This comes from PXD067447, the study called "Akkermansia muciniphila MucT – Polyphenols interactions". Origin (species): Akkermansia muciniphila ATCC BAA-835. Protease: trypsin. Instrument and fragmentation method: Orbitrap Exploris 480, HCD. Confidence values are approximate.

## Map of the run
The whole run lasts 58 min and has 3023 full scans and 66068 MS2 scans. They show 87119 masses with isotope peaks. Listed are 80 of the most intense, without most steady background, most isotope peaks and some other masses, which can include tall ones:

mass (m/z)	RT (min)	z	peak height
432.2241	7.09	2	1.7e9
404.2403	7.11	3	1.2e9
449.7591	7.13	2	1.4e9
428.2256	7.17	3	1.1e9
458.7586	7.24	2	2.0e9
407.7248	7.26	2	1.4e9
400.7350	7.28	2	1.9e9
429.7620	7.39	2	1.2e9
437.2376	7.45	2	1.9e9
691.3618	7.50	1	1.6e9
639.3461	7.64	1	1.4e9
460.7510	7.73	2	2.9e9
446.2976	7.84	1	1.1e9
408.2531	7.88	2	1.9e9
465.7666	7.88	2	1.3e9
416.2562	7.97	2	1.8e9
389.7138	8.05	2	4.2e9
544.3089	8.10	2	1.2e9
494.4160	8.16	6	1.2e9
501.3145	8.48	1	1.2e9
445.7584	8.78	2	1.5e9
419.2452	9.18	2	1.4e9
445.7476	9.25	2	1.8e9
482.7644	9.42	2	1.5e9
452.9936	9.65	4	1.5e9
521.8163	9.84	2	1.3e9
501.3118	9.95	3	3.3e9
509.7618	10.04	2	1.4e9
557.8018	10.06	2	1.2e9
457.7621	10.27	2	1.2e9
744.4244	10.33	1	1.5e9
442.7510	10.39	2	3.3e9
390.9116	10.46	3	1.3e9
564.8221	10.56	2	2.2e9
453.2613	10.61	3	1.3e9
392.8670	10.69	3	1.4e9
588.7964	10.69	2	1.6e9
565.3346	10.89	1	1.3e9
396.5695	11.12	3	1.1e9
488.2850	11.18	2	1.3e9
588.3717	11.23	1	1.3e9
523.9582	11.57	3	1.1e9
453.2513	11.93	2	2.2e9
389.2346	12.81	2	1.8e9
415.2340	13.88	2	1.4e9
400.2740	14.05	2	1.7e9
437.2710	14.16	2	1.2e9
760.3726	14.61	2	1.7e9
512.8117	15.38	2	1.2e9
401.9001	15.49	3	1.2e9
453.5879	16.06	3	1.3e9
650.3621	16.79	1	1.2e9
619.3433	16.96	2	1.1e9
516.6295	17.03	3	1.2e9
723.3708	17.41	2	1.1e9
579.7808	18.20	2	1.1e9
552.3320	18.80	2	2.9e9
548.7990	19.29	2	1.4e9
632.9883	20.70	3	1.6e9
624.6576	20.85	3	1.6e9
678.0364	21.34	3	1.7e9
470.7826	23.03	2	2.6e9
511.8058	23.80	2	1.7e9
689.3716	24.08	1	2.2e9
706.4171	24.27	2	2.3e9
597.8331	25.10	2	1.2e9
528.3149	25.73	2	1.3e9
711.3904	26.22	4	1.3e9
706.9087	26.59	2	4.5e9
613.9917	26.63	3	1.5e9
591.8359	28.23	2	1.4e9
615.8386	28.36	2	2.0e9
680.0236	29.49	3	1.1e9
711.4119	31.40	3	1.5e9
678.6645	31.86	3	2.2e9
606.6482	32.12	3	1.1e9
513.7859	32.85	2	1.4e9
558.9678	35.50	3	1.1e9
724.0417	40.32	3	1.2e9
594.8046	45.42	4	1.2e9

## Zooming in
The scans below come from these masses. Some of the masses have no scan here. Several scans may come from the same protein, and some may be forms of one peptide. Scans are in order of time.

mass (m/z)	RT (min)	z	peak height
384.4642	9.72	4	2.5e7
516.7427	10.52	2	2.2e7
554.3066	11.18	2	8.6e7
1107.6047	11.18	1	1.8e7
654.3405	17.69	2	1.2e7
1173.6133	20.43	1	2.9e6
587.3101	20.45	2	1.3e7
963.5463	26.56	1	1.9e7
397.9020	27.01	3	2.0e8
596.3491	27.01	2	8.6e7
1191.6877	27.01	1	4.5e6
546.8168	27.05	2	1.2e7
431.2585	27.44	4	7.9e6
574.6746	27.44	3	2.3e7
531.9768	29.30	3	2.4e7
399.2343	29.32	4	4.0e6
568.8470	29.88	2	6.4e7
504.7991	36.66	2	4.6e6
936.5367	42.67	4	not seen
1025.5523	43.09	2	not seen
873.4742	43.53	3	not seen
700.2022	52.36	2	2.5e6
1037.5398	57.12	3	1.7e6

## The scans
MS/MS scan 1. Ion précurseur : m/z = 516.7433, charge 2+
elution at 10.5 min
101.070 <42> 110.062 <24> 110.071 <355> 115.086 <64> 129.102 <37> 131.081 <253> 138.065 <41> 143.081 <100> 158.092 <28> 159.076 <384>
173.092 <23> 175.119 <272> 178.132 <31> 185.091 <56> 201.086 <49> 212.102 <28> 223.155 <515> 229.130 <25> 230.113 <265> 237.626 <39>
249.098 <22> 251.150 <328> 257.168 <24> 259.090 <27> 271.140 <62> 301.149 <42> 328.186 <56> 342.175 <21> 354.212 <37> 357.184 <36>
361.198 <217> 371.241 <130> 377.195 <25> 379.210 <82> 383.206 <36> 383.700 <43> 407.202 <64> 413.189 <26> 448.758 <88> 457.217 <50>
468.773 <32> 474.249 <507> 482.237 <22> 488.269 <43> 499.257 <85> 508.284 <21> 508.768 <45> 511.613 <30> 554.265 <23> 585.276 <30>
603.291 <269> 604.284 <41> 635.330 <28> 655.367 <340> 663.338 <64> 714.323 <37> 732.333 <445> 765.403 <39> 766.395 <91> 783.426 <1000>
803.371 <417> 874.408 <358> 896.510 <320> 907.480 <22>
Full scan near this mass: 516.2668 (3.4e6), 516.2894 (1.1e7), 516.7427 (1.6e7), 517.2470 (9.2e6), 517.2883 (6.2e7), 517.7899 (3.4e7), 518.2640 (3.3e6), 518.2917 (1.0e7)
Candidates, best first:
1) SAAAEEPAMR	confident
Source protein: Serine acetyltransferase (Amuc_0527, B2UNZ5)
Assignments:
mz,ion
175.119,y1
377.195,y3
474.249,y4
603.291,y5
732.333,y6
803.371,y7
874.408,y8
159.076,b2
230.113,b3
301.149,b4
158.092,y1-17
457.217,y4-17
585.276,y5-18
714.323,y6-18
212.102,b3-18
131.081,a2
115.086,internal AA-28
143.081,internal AA
173.092,internal AE-28
201.086,internal AE
259.090,internal EE
Another precursor seems to contribute: HIQHFPVR (2+, m/z 517.29): b2 251.150, y3 371.241, b3 379.210, y5 655.367, b5 663.338, y6 783.426, y7 896.510

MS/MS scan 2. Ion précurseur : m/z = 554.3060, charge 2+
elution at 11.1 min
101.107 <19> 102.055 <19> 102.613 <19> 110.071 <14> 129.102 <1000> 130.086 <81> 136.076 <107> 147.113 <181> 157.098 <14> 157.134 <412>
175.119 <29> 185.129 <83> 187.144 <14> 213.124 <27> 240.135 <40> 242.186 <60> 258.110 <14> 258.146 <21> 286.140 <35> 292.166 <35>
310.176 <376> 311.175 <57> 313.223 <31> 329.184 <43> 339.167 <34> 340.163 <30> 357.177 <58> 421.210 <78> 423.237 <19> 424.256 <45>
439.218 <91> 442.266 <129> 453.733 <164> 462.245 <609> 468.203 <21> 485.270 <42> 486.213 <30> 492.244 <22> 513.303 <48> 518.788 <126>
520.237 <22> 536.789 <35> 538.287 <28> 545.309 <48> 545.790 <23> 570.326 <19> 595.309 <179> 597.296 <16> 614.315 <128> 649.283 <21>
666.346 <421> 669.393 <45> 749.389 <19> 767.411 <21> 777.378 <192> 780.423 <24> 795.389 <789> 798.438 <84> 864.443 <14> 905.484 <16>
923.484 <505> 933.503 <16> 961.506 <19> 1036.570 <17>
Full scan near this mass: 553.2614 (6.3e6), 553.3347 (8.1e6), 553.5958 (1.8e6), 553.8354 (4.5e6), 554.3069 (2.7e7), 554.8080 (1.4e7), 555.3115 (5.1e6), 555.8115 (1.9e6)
Candidates, best first:
1) ALKEAGVEYK	confident
Source protein: Dihydrolipoyl dehydrogenase (Amuc_1689, B2UM63)
Assignments:
mz,ion
147.113,y1
310.176,y2
439.218,y3
538.287,y4
595.309,y5
666.346,y6
795.389,y7
923.484,y8
462.245,y8^2
1036.570,y9
518.788,y9^2
185.129,b2
313.223,b3
442.266,b4
513.303,b5
570.326,b6
669.393,b7
798.438,b8
961.506,b9
129.102,y1-18
130.086,y1-17
292.166,y2-18
421.210,y3-18
777.378,y7-18
453.733,y8-17^2
424.256,b4-18
780.423,b8-18
157.134,a2
933.503,a9
545.790,parent-17^2
157.098,internal GV
240.135,internal KE-18
242.186,internal LK
258.110,internal EAG
258.146,internal KE
286.140,internal GVE
329.184,internal KEA
357.177,internal EAGV
101.107,imm(K)
102.055,imm(E)
136.076,imm(Y)

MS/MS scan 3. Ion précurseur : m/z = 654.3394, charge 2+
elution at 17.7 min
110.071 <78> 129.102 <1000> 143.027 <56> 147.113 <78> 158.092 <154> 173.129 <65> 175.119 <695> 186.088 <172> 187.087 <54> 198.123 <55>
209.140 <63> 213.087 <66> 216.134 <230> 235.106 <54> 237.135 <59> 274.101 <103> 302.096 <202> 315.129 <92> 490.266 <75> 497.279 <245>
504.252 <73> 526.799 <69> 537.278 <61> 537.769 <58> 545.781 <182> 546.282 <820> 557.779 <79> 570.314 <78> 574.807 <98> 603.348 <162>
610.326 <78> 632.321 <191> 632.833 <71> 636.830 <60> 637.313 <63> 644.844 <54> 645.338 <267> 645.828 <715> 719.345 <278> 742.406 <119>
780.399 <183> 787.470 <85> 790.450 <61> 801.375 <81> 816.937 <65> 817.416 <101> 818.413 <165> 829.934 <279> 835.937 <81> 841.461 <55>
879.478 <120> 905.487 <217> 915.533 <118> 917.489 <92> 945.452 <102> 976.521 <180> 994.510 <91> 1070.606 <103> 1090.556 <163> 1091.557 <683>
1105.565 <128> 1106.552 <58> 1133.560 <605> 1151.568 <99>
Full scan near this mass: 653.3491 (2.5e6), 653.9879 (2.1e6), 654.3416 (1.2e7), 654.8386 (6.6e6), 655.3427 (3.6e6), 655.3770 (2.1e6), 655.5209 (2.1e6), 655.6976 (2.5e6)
Candidates, best first:
1) NAEAYRIVTDR	confident
Source protein: Dihydrolipoyl dehydrogenase (Amuc_1689, B2UM63)
Assignments:
mz,ion
175.119,y1
490.266,y4
603.348,y5
497.279,y8^2
186.088,b2
315.129,b3
818.413,b7
917.489,b8
1133.560,b10
905.487,y7-17
976.521,y8-17
1105.565,y9-17
158.092,a2
645.338,parent-18^2
645.828,parent-17^2

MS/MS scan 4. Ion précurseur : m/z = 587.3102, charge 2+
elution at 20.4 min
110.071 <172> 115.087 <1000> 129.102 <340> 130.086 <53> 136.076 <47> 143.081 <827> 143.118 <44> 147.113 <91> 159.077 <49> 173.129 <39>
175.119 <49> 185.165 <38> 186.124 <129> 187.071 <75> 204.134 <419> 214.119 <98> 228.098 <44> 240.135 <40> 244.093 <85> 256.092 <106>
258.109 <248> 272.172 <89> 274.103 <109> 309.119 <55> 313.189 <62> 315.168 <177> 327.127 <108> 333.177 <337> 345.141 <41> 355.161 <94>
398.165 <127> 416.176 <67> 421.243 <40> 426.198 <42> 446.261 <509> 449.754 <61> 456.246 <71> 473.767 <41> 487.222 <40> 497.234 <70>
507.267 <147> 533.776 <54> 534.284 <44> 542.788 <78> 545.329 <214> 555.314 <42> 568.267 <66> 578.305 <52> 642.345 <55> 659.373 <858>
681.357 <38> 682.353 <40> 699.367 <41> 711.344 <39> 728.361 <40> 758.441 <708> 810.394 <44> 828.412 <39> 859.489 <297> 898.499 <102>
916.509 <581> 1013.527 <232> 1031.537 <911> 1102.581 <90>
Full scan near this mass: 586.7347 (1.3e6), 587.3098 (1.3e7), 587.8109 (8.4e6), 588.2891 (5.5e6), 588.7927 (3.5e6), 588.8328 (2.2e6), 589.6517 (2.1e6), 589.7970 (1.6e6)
Candidates, best first:
1) AADGTVNVLEGK	confident
Source protein: Dihydrolipoyl dehydrogenase (Amuc_1689, B2UM63)
Assignments:
mz,ion
147.113,y1
204.134,y2
333.177,y3
446.261,y4
545.329,y5
659.373,y6
758.441,y7
859.489,y8
916.509,y9
1031.537,y10
1102.581,y11
143.081,b2
258.109,b3
416.176,b5
728.361,b8
129.102,y1-18
130.086,y1-17
186.124,y2-18
315.168,y3-18
642.345,y6-17
421.243,y8-18^2
898.499,y9-18
449.754,y9-18^2
1013.527,y10-18
507.267,y10-18^2
542.788,y11-18^2
398.165,b5-18
497.234,b6-18
115.087,a2
578.305,parent-18^2
159.077,internal GT
187.071,internal AD
214.119,internal VN
244.093,internal ADG
256.092,internal DGT-18
274.103,internal DGT
313.189,internal VNV
345.141,internal ADGT
456.246,internal NVLE

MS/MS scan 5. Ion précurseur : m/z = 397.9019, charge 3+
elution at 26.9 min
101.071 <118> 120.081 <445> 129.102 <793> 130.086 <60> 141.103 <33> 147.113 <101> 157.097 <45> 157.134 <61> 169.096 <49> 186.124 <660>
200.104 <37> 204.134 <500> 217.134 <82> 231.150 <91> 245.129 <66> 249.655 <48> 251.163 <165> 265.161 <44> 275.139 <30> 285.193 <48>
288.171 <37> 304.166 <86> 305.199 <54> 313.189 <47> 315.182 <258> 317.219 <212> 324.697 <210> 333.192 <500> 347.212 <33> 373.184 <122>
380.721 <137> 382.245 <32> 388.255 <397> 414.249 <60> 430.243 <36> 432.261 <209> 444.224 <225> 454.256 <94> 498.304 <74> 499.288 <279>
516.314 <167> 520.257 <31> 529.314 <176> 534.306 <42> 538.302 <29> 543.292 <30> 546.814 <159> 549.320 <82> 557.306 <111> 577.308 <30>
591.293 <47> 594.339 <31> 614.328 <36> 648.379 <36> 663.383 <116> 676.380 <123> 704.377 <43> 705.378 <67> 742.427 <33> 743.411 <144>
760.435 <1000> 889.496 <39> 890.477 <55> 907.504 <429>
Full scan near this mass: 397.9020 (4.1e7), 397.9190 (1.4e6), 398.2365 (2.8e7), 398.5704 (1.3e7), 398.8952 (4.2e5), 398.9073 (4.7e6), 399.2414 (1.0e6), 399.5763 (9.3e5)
Candidates, best first:
1) VGKFPFQAIGK	confident
Source protein: Dihydrolipoyl dehydrogenase (Amuc_1689, B2UM63)
Assignments:
mz,ion
147.113,y1
204.134,y2
317.219,y3
388.255,y4
516.314,y5
663.383,y6
760.435,y7
380.721,y7^2
907.504,y8
454.256,y8^2
546.814,y10^2
157.097,b2
285.193,b3
432.261,b4
529.314,b5
265.161,b5^2
676.380,b6
130.086,y1-17
186.124,y2-18
499.288,y5-17
743.411,y7-17
890.477,y8-17
538.302,y10-17^2
414.249,b4-18
129.102,a2
200.104,internal QA
217.134,internal FP-28
245.129,internal FP
313.189,internal QAI
333.192,internal GKF
373.184,internal PFQ
430.243,internal GKFP
444.224,internal PFQA
520.257,internal FPFQ
557.306,internal PFQAI
614.328,internal PFQAIG
101.071,imm(Q)
120.081,imm(F)

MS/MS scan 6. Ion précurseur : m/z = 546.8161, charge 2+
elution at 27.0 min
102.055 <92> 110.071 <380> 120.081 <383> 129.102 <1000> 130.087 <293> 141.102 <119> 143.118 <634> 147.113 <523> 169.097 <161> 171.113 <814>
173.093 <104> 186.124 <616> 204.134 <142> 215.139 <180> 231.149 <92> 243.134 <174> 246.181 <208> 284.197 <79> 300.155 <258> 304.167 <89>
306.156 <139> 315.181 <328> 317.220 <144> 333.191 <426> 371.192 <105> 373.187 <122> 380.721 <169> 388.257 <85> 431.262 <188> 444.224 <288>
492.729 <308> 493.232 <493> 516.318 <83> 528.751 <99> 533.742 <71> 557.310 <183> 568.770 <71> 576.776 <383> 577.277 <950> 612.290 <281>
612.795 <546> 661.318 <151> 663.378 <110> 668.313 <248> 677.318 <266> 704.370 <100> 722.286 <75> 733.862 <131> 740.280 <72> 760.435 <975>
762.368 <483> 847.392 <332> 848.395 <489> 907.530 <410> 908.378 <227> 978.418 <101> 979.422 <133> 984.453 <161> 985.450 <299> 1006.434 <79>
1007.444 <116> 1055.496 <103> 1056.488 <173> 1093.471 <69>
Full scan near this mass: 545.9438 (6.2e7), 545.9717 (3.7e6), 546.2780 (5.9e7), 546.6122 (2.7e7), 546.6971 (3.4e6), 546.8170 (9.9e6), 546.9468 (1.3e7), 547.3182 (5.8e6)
Against scan 5, the neutral mass is about 99.07 Da lighter. Shared peaks include that scan's y1, y2, y3, y4, y5, y6, y7 and y7^2. Moved by the same mass: that scan's b3 to 186.124 (b2 here), b4 to 333.191 (b3 here).
Candidates, best first:
1) GKFPFQAIGK	confident
Source protein: Dihydrolipoyl dehydrogenase (Amuc_1689, B2UM63)
Assignments:
mz,ion
147.113,y1
204.134,y2
317.220,y3
388.257,y4
516.318,y5
663.378,y6
760.435,y7
380.721,y7^2
186.124,b2
333.191,b3
129.102,y1-18
130.087,y1-17
169.097,b2-17
315.181,b3-18
373.187,internal PFQ
444.224,internal PFQA
557.310,internal PFQAI
120.081,imm(F)

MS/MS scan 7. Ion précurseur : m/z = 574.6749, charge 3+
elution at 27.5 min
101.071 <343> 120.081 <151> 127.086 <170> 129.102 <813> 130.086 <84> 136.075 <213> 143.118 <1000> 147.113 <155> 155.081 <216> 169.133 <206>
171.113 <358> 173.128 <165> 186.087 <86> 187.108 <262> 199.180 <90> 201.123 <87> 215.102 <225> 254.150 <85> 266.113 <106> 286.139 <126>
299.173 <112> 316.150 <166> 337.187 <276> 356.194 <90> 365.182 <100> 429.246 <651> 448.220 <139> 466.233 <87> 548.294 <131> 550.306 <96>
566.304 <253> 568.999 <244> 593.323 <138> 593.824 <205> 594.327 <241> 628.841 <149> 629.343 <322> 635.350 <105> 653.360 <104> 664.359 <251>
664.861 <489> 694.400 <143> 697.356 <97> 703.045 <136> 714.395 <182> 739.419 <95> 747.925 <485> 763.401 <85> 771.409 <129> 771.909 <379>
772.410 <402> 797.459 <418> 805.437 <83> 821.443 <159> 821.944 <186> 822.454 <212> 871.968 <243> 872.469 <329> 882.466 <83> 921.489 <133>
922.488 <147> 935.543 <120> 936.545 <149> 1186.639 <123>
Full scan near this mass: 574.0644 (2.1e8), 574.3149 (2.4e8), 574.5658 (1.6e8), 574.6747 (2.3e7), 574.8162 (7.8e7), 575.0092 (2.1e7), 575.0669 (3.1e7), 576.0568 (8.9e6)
Candidates, best first:
1) KVSDRLAGGVGFLFKK	probable
Source protein: Dihydrolipoyl dehydrogenase (Amuc_1689, B2UM63)
Assignments:
mz,ion
147.113,y1
747.925,y14^2
797.459,y15^2
594.327,b12^2
129.102,y1-18
130.086,y1-17
935.543,y9-17
739.419,y14-17^2
568.999,parent-17^3
120.081,imm(F)

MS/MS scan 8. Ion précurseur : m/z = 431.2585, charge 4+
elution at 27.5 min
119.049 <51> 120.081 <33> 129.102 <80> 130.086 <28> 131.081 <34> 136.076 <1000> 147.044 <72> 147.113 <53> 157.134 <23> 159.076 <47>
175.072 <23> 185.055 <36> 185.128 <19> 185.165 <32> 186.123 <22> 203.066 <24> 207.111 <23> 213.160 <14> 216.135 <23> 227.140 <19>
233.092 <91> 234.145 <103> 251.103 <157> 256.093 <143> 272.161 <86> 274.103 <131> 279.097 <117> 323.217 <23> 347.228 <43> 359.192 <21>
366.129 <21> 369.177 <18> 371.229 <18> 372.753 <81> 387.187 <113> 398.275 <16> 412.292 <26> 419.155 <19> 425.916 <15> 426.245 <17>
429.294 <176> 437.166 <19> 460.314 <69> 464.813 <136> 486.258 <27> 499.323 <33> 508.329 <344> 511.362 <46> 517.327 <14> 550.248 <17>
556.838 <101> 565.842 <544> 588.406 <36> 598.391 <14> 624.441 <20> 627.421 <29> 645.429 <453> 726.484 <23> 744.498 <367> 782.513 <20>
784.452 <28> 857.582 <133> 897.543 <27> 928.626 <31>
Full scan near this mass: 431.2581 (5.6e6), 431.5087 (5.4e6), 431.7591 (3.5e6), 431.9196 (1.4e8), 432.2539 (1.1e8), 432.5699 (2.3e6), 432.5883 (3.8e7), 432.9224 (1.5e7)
Candidates, best first:
1) KVSDRLAGGVGFLFKK	possible
Source protein: Dihydrolipoyl dehydrogenase (Amuc_1689, B2UM63), if the peptide is right
Assignments:
mz,ion
147.113,y1
129.102,y1-18
130.086,y1-17
120.081,imm(F)
Another precursor seems to contribute: YDSALVGKLISK (3+, m/z 431.92): y2 234.145, b2 279.097, y3 347.228, b3 366.129, b4 437.166, y4 460.314, b5 550.248, y5 588.406, y6 645.429, y7 744.498, y8 857.582

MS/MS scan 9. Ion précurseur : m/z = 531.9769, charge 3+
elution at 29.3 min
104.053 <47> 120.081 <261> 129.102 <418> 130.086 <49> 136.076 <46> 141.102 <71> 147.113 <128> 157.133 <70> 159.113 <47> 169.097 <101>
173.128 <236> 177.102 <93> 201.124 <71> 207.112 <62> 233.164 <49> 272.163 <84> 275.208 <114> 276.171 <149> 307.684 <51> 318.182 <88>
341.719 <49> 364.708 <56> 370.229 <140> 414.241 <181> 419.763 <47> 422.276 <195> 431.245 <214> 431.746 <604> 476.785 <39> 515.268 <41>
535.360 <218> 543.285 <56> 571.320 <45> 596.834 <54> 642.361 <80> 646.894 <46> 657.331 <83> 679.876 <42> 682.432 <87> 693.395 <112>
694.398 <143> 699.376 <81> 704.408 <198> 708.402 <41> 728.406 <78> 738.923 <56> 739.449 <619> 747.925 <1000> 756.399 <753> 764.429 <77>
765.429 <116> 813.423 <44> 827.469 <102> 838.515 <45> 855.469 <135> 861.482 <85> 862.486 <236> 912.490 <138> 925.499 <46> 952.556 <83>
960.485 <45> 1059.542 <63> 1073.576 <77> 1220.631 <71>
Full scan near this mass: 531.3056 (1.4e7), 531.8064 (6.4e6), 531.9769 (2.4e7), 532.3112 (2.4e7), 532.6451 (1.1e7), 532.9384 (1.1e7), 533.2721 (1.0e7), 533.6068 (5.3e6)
Candidates, best first:
1) VSDRLAGGVGFLFKK	confident
Source protein: Dihydrolipoyl dehydrogenase (Amuc_1689, B2UM63)
Assignments:
mz,ion
147.113,y1
275.208,y2
422.276,y3
535.360,y4
682.432,y5
341.719,y5^2
739.449,y6
370.229,y6^2
838.515,y7
419.763,y7^2
952.556,y9
476.785,y9^2
646.894,y12^2
704.408,y13^2
747.925,y14^2
571.320,b5
642.361,b6
699.376,b7
756.399,b8
855.469,b9
912.490,b10
129.102,y1-18
130.086,y1-17
738.923,y14-18^2
169.097,b2-18
159.113,a2
728.406,a8
827.469,a9
276.171,internal FK
318.182,internal GFL
120.081,imm(F)

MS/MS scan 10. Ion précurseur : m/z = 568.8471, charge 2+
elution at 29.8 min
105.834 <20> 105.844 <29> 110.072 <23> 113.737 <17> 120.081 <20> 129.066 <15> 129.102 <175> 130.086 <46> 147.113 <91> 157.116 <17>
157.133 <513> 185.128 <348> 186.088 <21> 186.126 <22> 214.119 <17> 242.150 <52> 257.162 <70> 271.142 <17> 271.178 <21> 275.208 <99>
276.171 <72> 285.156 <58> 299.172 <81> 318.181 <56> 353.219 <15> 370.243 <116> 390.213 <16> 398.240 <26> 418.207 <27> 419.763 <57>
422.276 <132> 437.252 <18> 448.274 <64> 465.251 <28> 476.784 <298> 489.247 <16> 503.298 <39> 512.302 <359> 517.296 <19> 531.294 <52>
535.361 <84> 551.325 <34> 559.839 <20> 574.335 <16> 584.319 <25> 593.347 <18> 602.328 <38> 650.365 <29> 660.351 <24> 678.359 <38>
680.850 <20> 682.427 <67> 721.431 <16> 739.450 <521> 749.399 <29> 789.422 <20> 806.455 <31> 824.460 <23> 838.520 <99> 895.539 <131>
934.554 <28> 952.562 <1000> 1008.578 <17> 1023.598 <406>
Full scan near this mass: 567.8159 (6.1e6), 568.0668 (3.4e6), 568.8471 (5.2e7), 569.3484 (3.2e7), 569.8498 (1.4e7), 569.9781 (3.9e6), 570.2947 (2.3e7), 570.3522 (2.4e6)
Against scan 9, the neutral mass is about 457.23 Da lighter. Shared peaks include scan 9's y3, y4, y5, y6, y7, y7^2, y9 and y9^2. Moved by the same mass: scan 9's b6 to 185.128 (b2 here), b7 to 242.150 (b3 here), b8 to 299.172 (b4 here), b9 to 398.240 (b5 here).
Candidates, best first:
1) LAGGVGFLFKK	confident
Source protein: Dihydrolipoyl dehydrogenase (Amuc_1689, B2UM63)
Assignments:
mz,ion
147.113,y1
275.208,y2
422.276,y3
535.361,y4
682.427,y5
739.450,y6
838.520,y7
419.763,y7^2
895.539,y8
448.274,y8^2
952.562,y9
476.784,y9^2
1023.598,y10
512.302,y10^2
185.128,b2
242.150,b3
299.172,b4
398.240,b5
602.328,b7
129.102,y1-18
130.086,y1-17
437.252,b6-18
584.319,b7-18
157.133,a2
271.178,a4
370.243,a5
574.335,a7
559.839,parent-18^2
129.066,internal AG
186.088,internal AGG
214.119,internal GGV
271.142,internal GGVG
276.171,internal FK
285.156,internal AGGV
318.181,internal GFL
465.251,internal GFLF
120.081,imm(F)

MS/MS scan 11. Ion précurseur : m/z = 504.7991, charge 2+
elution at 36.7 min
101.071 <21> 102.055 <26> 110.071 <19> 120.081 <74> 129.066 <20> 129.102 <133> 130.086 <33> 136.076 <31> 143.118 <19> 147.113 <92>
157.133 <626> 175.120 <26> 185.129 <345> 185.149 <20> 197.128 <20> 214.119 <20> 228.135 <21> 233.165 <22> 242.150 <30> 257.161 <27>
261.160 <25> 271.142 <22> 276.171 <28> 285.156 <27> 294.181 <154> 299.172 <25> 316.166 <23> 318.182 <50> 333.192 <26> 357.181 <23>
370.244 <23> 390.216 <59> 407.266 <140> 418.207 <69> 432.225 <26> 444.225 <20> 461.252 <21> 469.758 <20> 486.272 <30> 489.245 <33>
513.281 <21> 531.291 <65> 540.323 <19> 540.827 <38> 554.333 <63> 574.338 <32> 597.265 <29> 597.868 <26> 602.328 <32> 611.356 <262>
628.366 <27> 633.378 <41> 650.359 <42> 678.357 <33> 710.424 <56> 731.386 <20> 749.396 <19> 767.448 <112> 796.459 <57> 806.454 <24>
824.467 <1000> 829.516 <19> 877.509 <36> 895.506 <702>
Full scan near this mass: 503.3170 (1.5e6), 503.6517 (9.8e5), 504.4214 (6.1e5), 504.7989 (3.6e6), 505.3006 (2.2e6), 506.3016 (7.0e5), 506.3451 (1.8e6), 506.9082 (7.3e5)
Compared with scan 10, the neutral mass is about 128.10 Da lighter. Shared peaks include that scan's b2, b3, b4, b7 and y1. Shifted by that mass: scan 10's y3 to 294.181 (y2 here), y4 to 407.266 (y3 here), y5 to 554.333 (y4 here), y6 to 611.356 (y5 here), y7 to 710.424 (y6 here).
Candidates, best first:
1) LAGGVGFLFK	confident
Source protein: Dihydrolipoyl dehydrogenase (Amuc_1689, B2UM63)
Assignments:
mz,ion
147.113,y1
294.181,y2
407.266,y3
554.333,y4
611.356,y5
710.424,y6
767.448,y7
824.467,y8
895.506,y9
185.129,b2
242.150,b3
299.172,b4
602.328,b7
129.102,y1-18
130.086,y1-17
276.171,y2-18
157.133,a2
574.338,a7
101.071,internal AG-28
129.066,internal AG
214.119,internal GGV
233.165,internal FL-28
261.160,internal FL
271.142,internal GGVG
285.156,internal AGGV
318.182,internal GFL
120.081,imm(F)

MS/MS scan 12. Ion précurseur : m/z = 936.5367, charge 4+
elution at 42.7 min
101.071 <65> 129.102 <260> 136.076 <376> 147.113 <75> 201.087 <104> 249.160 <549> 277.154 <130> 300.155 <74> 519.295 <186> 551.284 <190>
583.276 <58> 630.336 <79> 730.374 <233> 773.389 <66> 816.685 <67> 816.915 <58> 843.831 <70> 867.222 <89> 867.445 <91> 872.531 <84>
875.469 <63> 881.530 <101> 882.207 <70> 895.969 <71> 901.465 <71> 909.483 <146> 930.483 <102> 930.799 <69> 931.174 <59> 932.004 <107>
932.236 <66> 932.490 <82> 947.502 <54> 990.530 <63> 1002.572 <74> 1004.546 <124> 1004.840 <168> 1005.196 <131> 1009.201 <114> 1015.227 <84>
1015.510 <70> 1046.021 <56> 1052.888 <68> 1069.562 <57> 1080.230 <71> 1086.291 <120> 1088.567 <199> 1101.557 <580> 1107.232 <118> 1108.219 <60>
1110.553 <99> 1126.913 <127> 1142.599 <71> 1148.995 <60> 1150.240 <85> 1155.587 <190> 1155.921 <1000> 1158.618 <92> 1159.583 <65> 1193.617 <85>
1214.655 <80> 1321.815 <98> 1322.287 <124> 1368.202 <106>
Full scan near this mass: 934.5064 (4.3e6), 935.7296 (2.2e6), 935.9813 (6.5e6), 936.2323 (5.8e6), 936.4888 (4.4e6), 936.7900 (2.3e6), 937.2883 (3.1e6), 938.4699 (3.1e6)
Candidates, best first: unidentified

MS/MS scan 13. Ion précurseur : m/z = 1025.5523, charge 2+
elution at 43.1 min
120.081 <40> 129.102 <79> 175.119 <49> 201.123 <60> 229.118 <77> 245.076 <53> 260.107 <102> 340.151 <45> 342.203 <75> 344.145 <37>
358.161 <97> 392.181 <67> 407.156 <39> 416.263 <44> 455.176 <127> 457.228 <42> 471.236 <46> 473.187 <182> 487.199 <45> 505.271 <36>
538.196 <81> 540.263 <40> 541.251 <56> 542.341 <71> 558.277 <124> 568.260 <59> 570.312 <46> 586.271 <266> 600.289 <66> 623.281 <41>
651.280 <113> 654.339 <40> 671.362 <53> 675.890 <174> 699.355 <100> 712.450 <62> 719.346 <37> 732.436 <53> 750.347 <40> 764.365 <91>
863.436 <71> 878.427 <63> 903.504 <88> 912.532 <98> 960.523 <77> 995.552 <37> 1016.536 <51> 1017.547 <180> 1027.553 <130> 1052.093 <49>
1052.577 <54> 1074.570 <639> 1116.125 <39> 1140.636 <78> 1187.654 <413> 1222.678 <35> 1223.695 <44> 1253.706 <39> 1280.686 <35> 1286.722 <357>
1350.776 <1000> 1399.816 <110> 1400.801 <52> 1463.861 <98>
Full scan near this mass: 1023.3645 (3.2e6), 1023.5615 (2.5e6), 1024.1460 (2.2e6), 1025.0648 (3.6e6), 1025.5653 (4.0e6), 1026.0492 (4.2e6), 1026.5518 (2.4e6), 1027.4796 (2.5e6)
Candidates, best first:
1) MQYDLIVIGGGPAGYVGAIR	probable
Source protein: Dihydrolipoyl dehydrogenase (Amuc_1689, B2UM63)
Assignments:
mz,ion
175.119,y1
416.263,y4
903.504,y9
960.523,y10
1017.547,y11
1074.570,y12
1187.654,y13
1286.722,y14
1399.816,y15
260.107,b2
538.196,b4
651.280,b5
764.365,b6
863.436,b7
1016.536,parent-18^2
342.203,internal DLI
392.181,internal YDL
407.156,internal QYD
Another precursor seems to contribute: EVEDLLPLLDAEAVAARPK (2+, m/z 1025.06): b2 229.118, b3 358.161, b4 473.187, y5 542.341, b5 586.271, b6 699.355, y7 712.450, y9 912.532, y10 1027.553, y11 1140.636, y13 1350.776, y14 1463.861

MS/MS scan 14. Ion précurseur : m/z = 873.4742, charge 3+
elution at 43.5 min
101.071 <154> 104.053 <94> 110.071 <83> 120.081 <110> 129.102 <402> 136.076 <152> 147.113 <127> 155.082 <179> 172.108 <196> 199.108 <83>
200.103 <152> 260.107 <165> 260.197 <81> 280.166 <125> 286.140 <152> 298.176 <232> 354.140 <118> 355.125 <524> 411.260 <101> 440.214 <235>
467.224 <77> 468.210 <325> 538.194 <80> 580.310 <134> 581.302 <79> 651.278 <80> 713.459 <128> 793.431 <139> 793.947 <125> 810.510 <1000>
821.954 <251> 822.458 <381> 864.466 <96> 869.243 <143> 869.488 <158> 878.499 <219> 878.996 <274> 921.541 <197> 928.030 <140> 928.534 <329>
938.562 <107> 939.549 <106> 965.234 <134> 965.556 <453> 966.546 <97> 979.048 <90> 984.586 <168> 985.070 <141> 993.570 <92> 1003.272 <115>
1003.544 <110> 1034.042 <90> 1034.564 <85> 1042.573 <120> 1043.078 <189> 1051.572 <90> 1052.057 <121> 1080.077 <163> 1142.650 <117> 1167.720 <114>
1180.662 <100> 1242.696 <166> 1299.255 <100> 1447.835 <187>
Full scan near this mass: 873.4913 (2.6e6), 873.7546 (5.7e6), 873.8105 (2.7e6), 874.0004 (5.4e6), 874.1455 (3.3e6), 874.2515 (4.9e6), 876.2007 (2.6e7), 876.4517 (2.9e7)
Against scan 13, the neutral mass is about 568.31 Da heavier. The peaks in common include that scan's b2, b4 and b5. Moved by the same mass: scan 13's y4 to 984.586 (y10 here).
Candidates, best first:
1) MQYDLIVIGGGPAGYVGAIRAAQLGK	probable
Source protein: Dihydrolipoyl dehydrogenase (Amuc_1689, B2UM63)
Assignments:
mz,ion
147.113,y1
984.586,y10
793.431,y17^2
821.954,y18^2
878.499,y19^2
928.030,y20^2
260.107,b2
538.194,b4
651.278,b5
1052.057,b21^2
129.102,y1-18
101.071,imm(Q)
104.053,imm(M)
136.076,imm(Y)
822.458,y18^2 M+1
878.996,y19^2 M+1

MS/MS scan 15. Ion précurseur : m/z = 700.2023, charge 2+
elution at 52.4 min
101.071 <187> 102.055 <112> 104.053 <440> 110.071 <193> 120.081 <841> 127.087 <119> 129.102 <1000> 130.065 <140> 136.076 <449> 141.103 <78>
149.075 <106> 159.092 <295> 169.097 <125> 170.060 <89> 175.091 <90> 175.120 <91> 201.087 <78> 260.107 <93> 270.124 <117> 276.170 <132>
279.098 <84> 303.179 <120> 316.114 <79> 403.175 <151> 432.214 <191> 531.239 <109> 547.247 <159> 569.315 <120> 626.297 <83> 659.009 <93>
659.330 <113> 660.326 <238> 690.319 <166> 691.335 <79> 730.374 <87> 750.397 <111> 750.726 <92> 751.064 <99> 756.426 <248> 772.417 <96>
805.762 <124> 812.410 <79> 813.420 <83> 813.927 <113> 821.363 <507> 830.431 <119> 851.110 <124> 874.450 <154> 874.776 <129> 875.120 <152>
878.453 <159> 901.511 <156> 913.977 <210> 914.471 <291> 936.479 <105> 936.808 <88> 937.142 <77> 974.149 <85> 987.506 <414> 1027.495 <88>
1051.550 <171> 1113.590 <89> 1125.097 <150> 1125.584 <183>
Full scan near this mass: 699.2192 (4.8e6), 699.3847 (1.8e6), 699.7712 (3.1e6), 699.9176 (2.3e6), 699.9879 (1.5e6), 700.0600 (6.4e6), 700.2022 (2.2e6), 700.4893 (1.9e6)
Candidates, best first: not identified

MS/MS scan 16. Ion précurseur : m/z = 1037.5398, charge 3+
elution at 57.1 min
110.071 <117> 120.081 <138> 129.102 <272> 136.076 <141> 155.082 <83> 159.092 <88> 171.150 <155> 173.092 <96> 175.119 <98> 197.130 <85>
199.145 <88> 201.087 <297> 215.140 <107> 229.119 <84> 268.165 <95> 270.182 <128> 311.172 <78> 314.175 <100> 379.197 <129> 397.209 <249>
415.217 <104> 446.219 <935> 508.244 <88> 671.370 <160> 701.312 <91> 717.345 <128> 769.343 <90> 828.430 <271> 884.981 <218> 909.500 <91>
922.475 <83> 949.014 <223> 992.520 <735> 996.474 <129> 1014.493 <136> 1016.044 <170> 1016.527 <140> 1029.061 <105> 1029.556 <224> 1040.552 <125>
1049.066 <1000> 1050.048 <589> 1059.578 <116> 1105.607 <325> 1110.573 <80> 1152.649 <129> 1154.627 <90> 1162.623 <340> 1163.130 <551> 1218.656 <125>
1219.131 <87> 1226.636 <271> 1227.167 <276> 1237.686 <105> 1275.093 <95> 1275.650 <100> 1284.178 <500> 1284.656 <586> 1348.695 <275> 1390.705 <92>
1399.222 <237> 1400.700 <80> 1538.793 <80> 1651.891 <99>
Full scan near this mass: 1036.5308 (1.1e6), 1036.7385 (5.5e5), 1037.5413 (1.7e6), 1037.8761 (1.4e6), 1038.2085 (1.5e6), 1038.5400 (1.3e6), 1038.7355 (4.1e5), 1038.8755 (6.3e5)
Candidates, best first:
1) EALTEDQNILSQIAQDLIAIVDRDPACR	probable
Source protein: Serine acetyltransferase (Amuc_0527, B2UNZ5)
Assignments:
mz,ion
175.119,y1
446.219,y4
717.345,y6
671.370,y12^2
828.430,y15^2
884.981,y16^2
949.014,y17^2
992.520,y18^2
1049.066,y19^2
1105.607,y20^2
1162.623,y21^2
1226.636,y22^2
1284.178,y23^2
1348.695,y24^2
1399.222,y25^2
201.087,b2
314.175,b3
415.217,b4
1014.493,b9
1275.650,b23^2
1040.552,y19-17^2
1390.705,y25-17^2
397.209,b4-18
769.343,b7-18
996.474,b9-18
173.092,a2
197.130,internal LT-18
215.140,internal LT
229.119,internal DL
1163.130,y21^2 M+1

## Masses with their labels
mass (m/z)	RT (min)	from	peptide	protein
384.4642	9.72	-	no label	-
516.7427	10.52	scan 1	SAAAEEPAMR	Serine acetyltransferase (B2UNZ5)
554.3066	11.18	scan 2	ALKEAGVEYK	Dihydrolipoyl dehydrogenase (B2UM63)
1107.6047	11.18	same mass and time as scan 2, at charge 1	ALKEAGVEYK	Dihydrolipoyl dehydrogenase (B2UM63)
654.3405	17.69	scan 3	NAEAYRIVTDR	Dihydrolipoyl dehydrogenase (B2UM63)
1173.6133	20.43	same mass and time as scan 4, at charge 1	AADGTVNVLEGK	Dihydrolipoyl dehydrogenase (B2UM63)
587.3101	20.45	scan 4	AADGTVNVLEGK	Dihydrolipoyl dehydrogenase (B2UM63)
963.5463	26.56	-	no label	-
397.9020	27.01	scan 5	VGKFPFQAIGK	Dihydrolipoyl dehydrogenase (B2UM63)
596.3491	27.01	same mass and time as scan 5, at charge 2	VGKFPFQAIGK	Dihydrolipoyl dehydrogenase (B2UM63)
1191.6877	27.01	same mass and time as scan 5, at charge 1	VGKFPFQAIGK	Dihydrolipoyl dehydrogenase (B2UM63)
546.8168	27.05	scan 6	GKFPFQAIGK	Dihydrolipoyl dehydrogenase (B2UM63)
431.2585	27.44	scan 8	KVSDRLAGGVGFLFKK (uncertain)	Dihydrolipoyl dehydrogenase (B2UM63), if the peptide is right
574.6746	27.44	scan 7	KVSDRLAGGVGFLFKK	Dihydrolipoyl dehydrogenase (B2UM63)
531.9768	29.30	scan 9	VSDRLAGGVGFLFKK	Dihydrolipoyl dehydrogenase (B2UM63)
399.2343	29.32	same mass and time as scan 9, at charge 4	VSDRLAGGVGFLFKK	Dihydrolipoyl dehydrogenase (B2UM63)
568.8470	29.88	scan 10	LAGGVGFLFKK	Dihydrolipoyl dehydrogenase (B2UM63)
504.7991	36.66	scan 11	LAGGVGFLFK	Dihydrolipoyl dehydrogenase (B2UM63)
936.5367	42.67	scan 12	no label	-
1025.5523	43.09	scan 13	MQYDLIVIGGGPAGYVGAIR	Dihydrolipoyl dehydrogenase (B2UM63)
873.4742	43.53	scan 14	MQYDLIVIGGGPAGYVGAIRAAQLGK	Dihydrolipoyl dehydrogenase (B2UM63)
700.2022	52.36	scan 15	no label	-
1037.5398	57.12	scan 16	EALTEDQNILSQIAQDLIAIVDRDPACR	Serine acetyltransferase (B2UNZ5)

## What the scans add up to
- Scans 1 and 16: 2 peptides of Serine acetyltransferase (Amuc_0527, B2UNZ5). These scans cover residues 45-54 and 95-122 of its 288 residues.
- Scans 2, 3, 4, 5, 6, 7, 9, 10, 11, 13 and 14: 11 peptides of Dihydrolipoyl dehydrogenase (Amuc_1689, B2UM63). These scans cover residues 1-26, 54-64, 88-103, 125-136 and 362-382 of its 462 residues. Scan 8 may belong here too.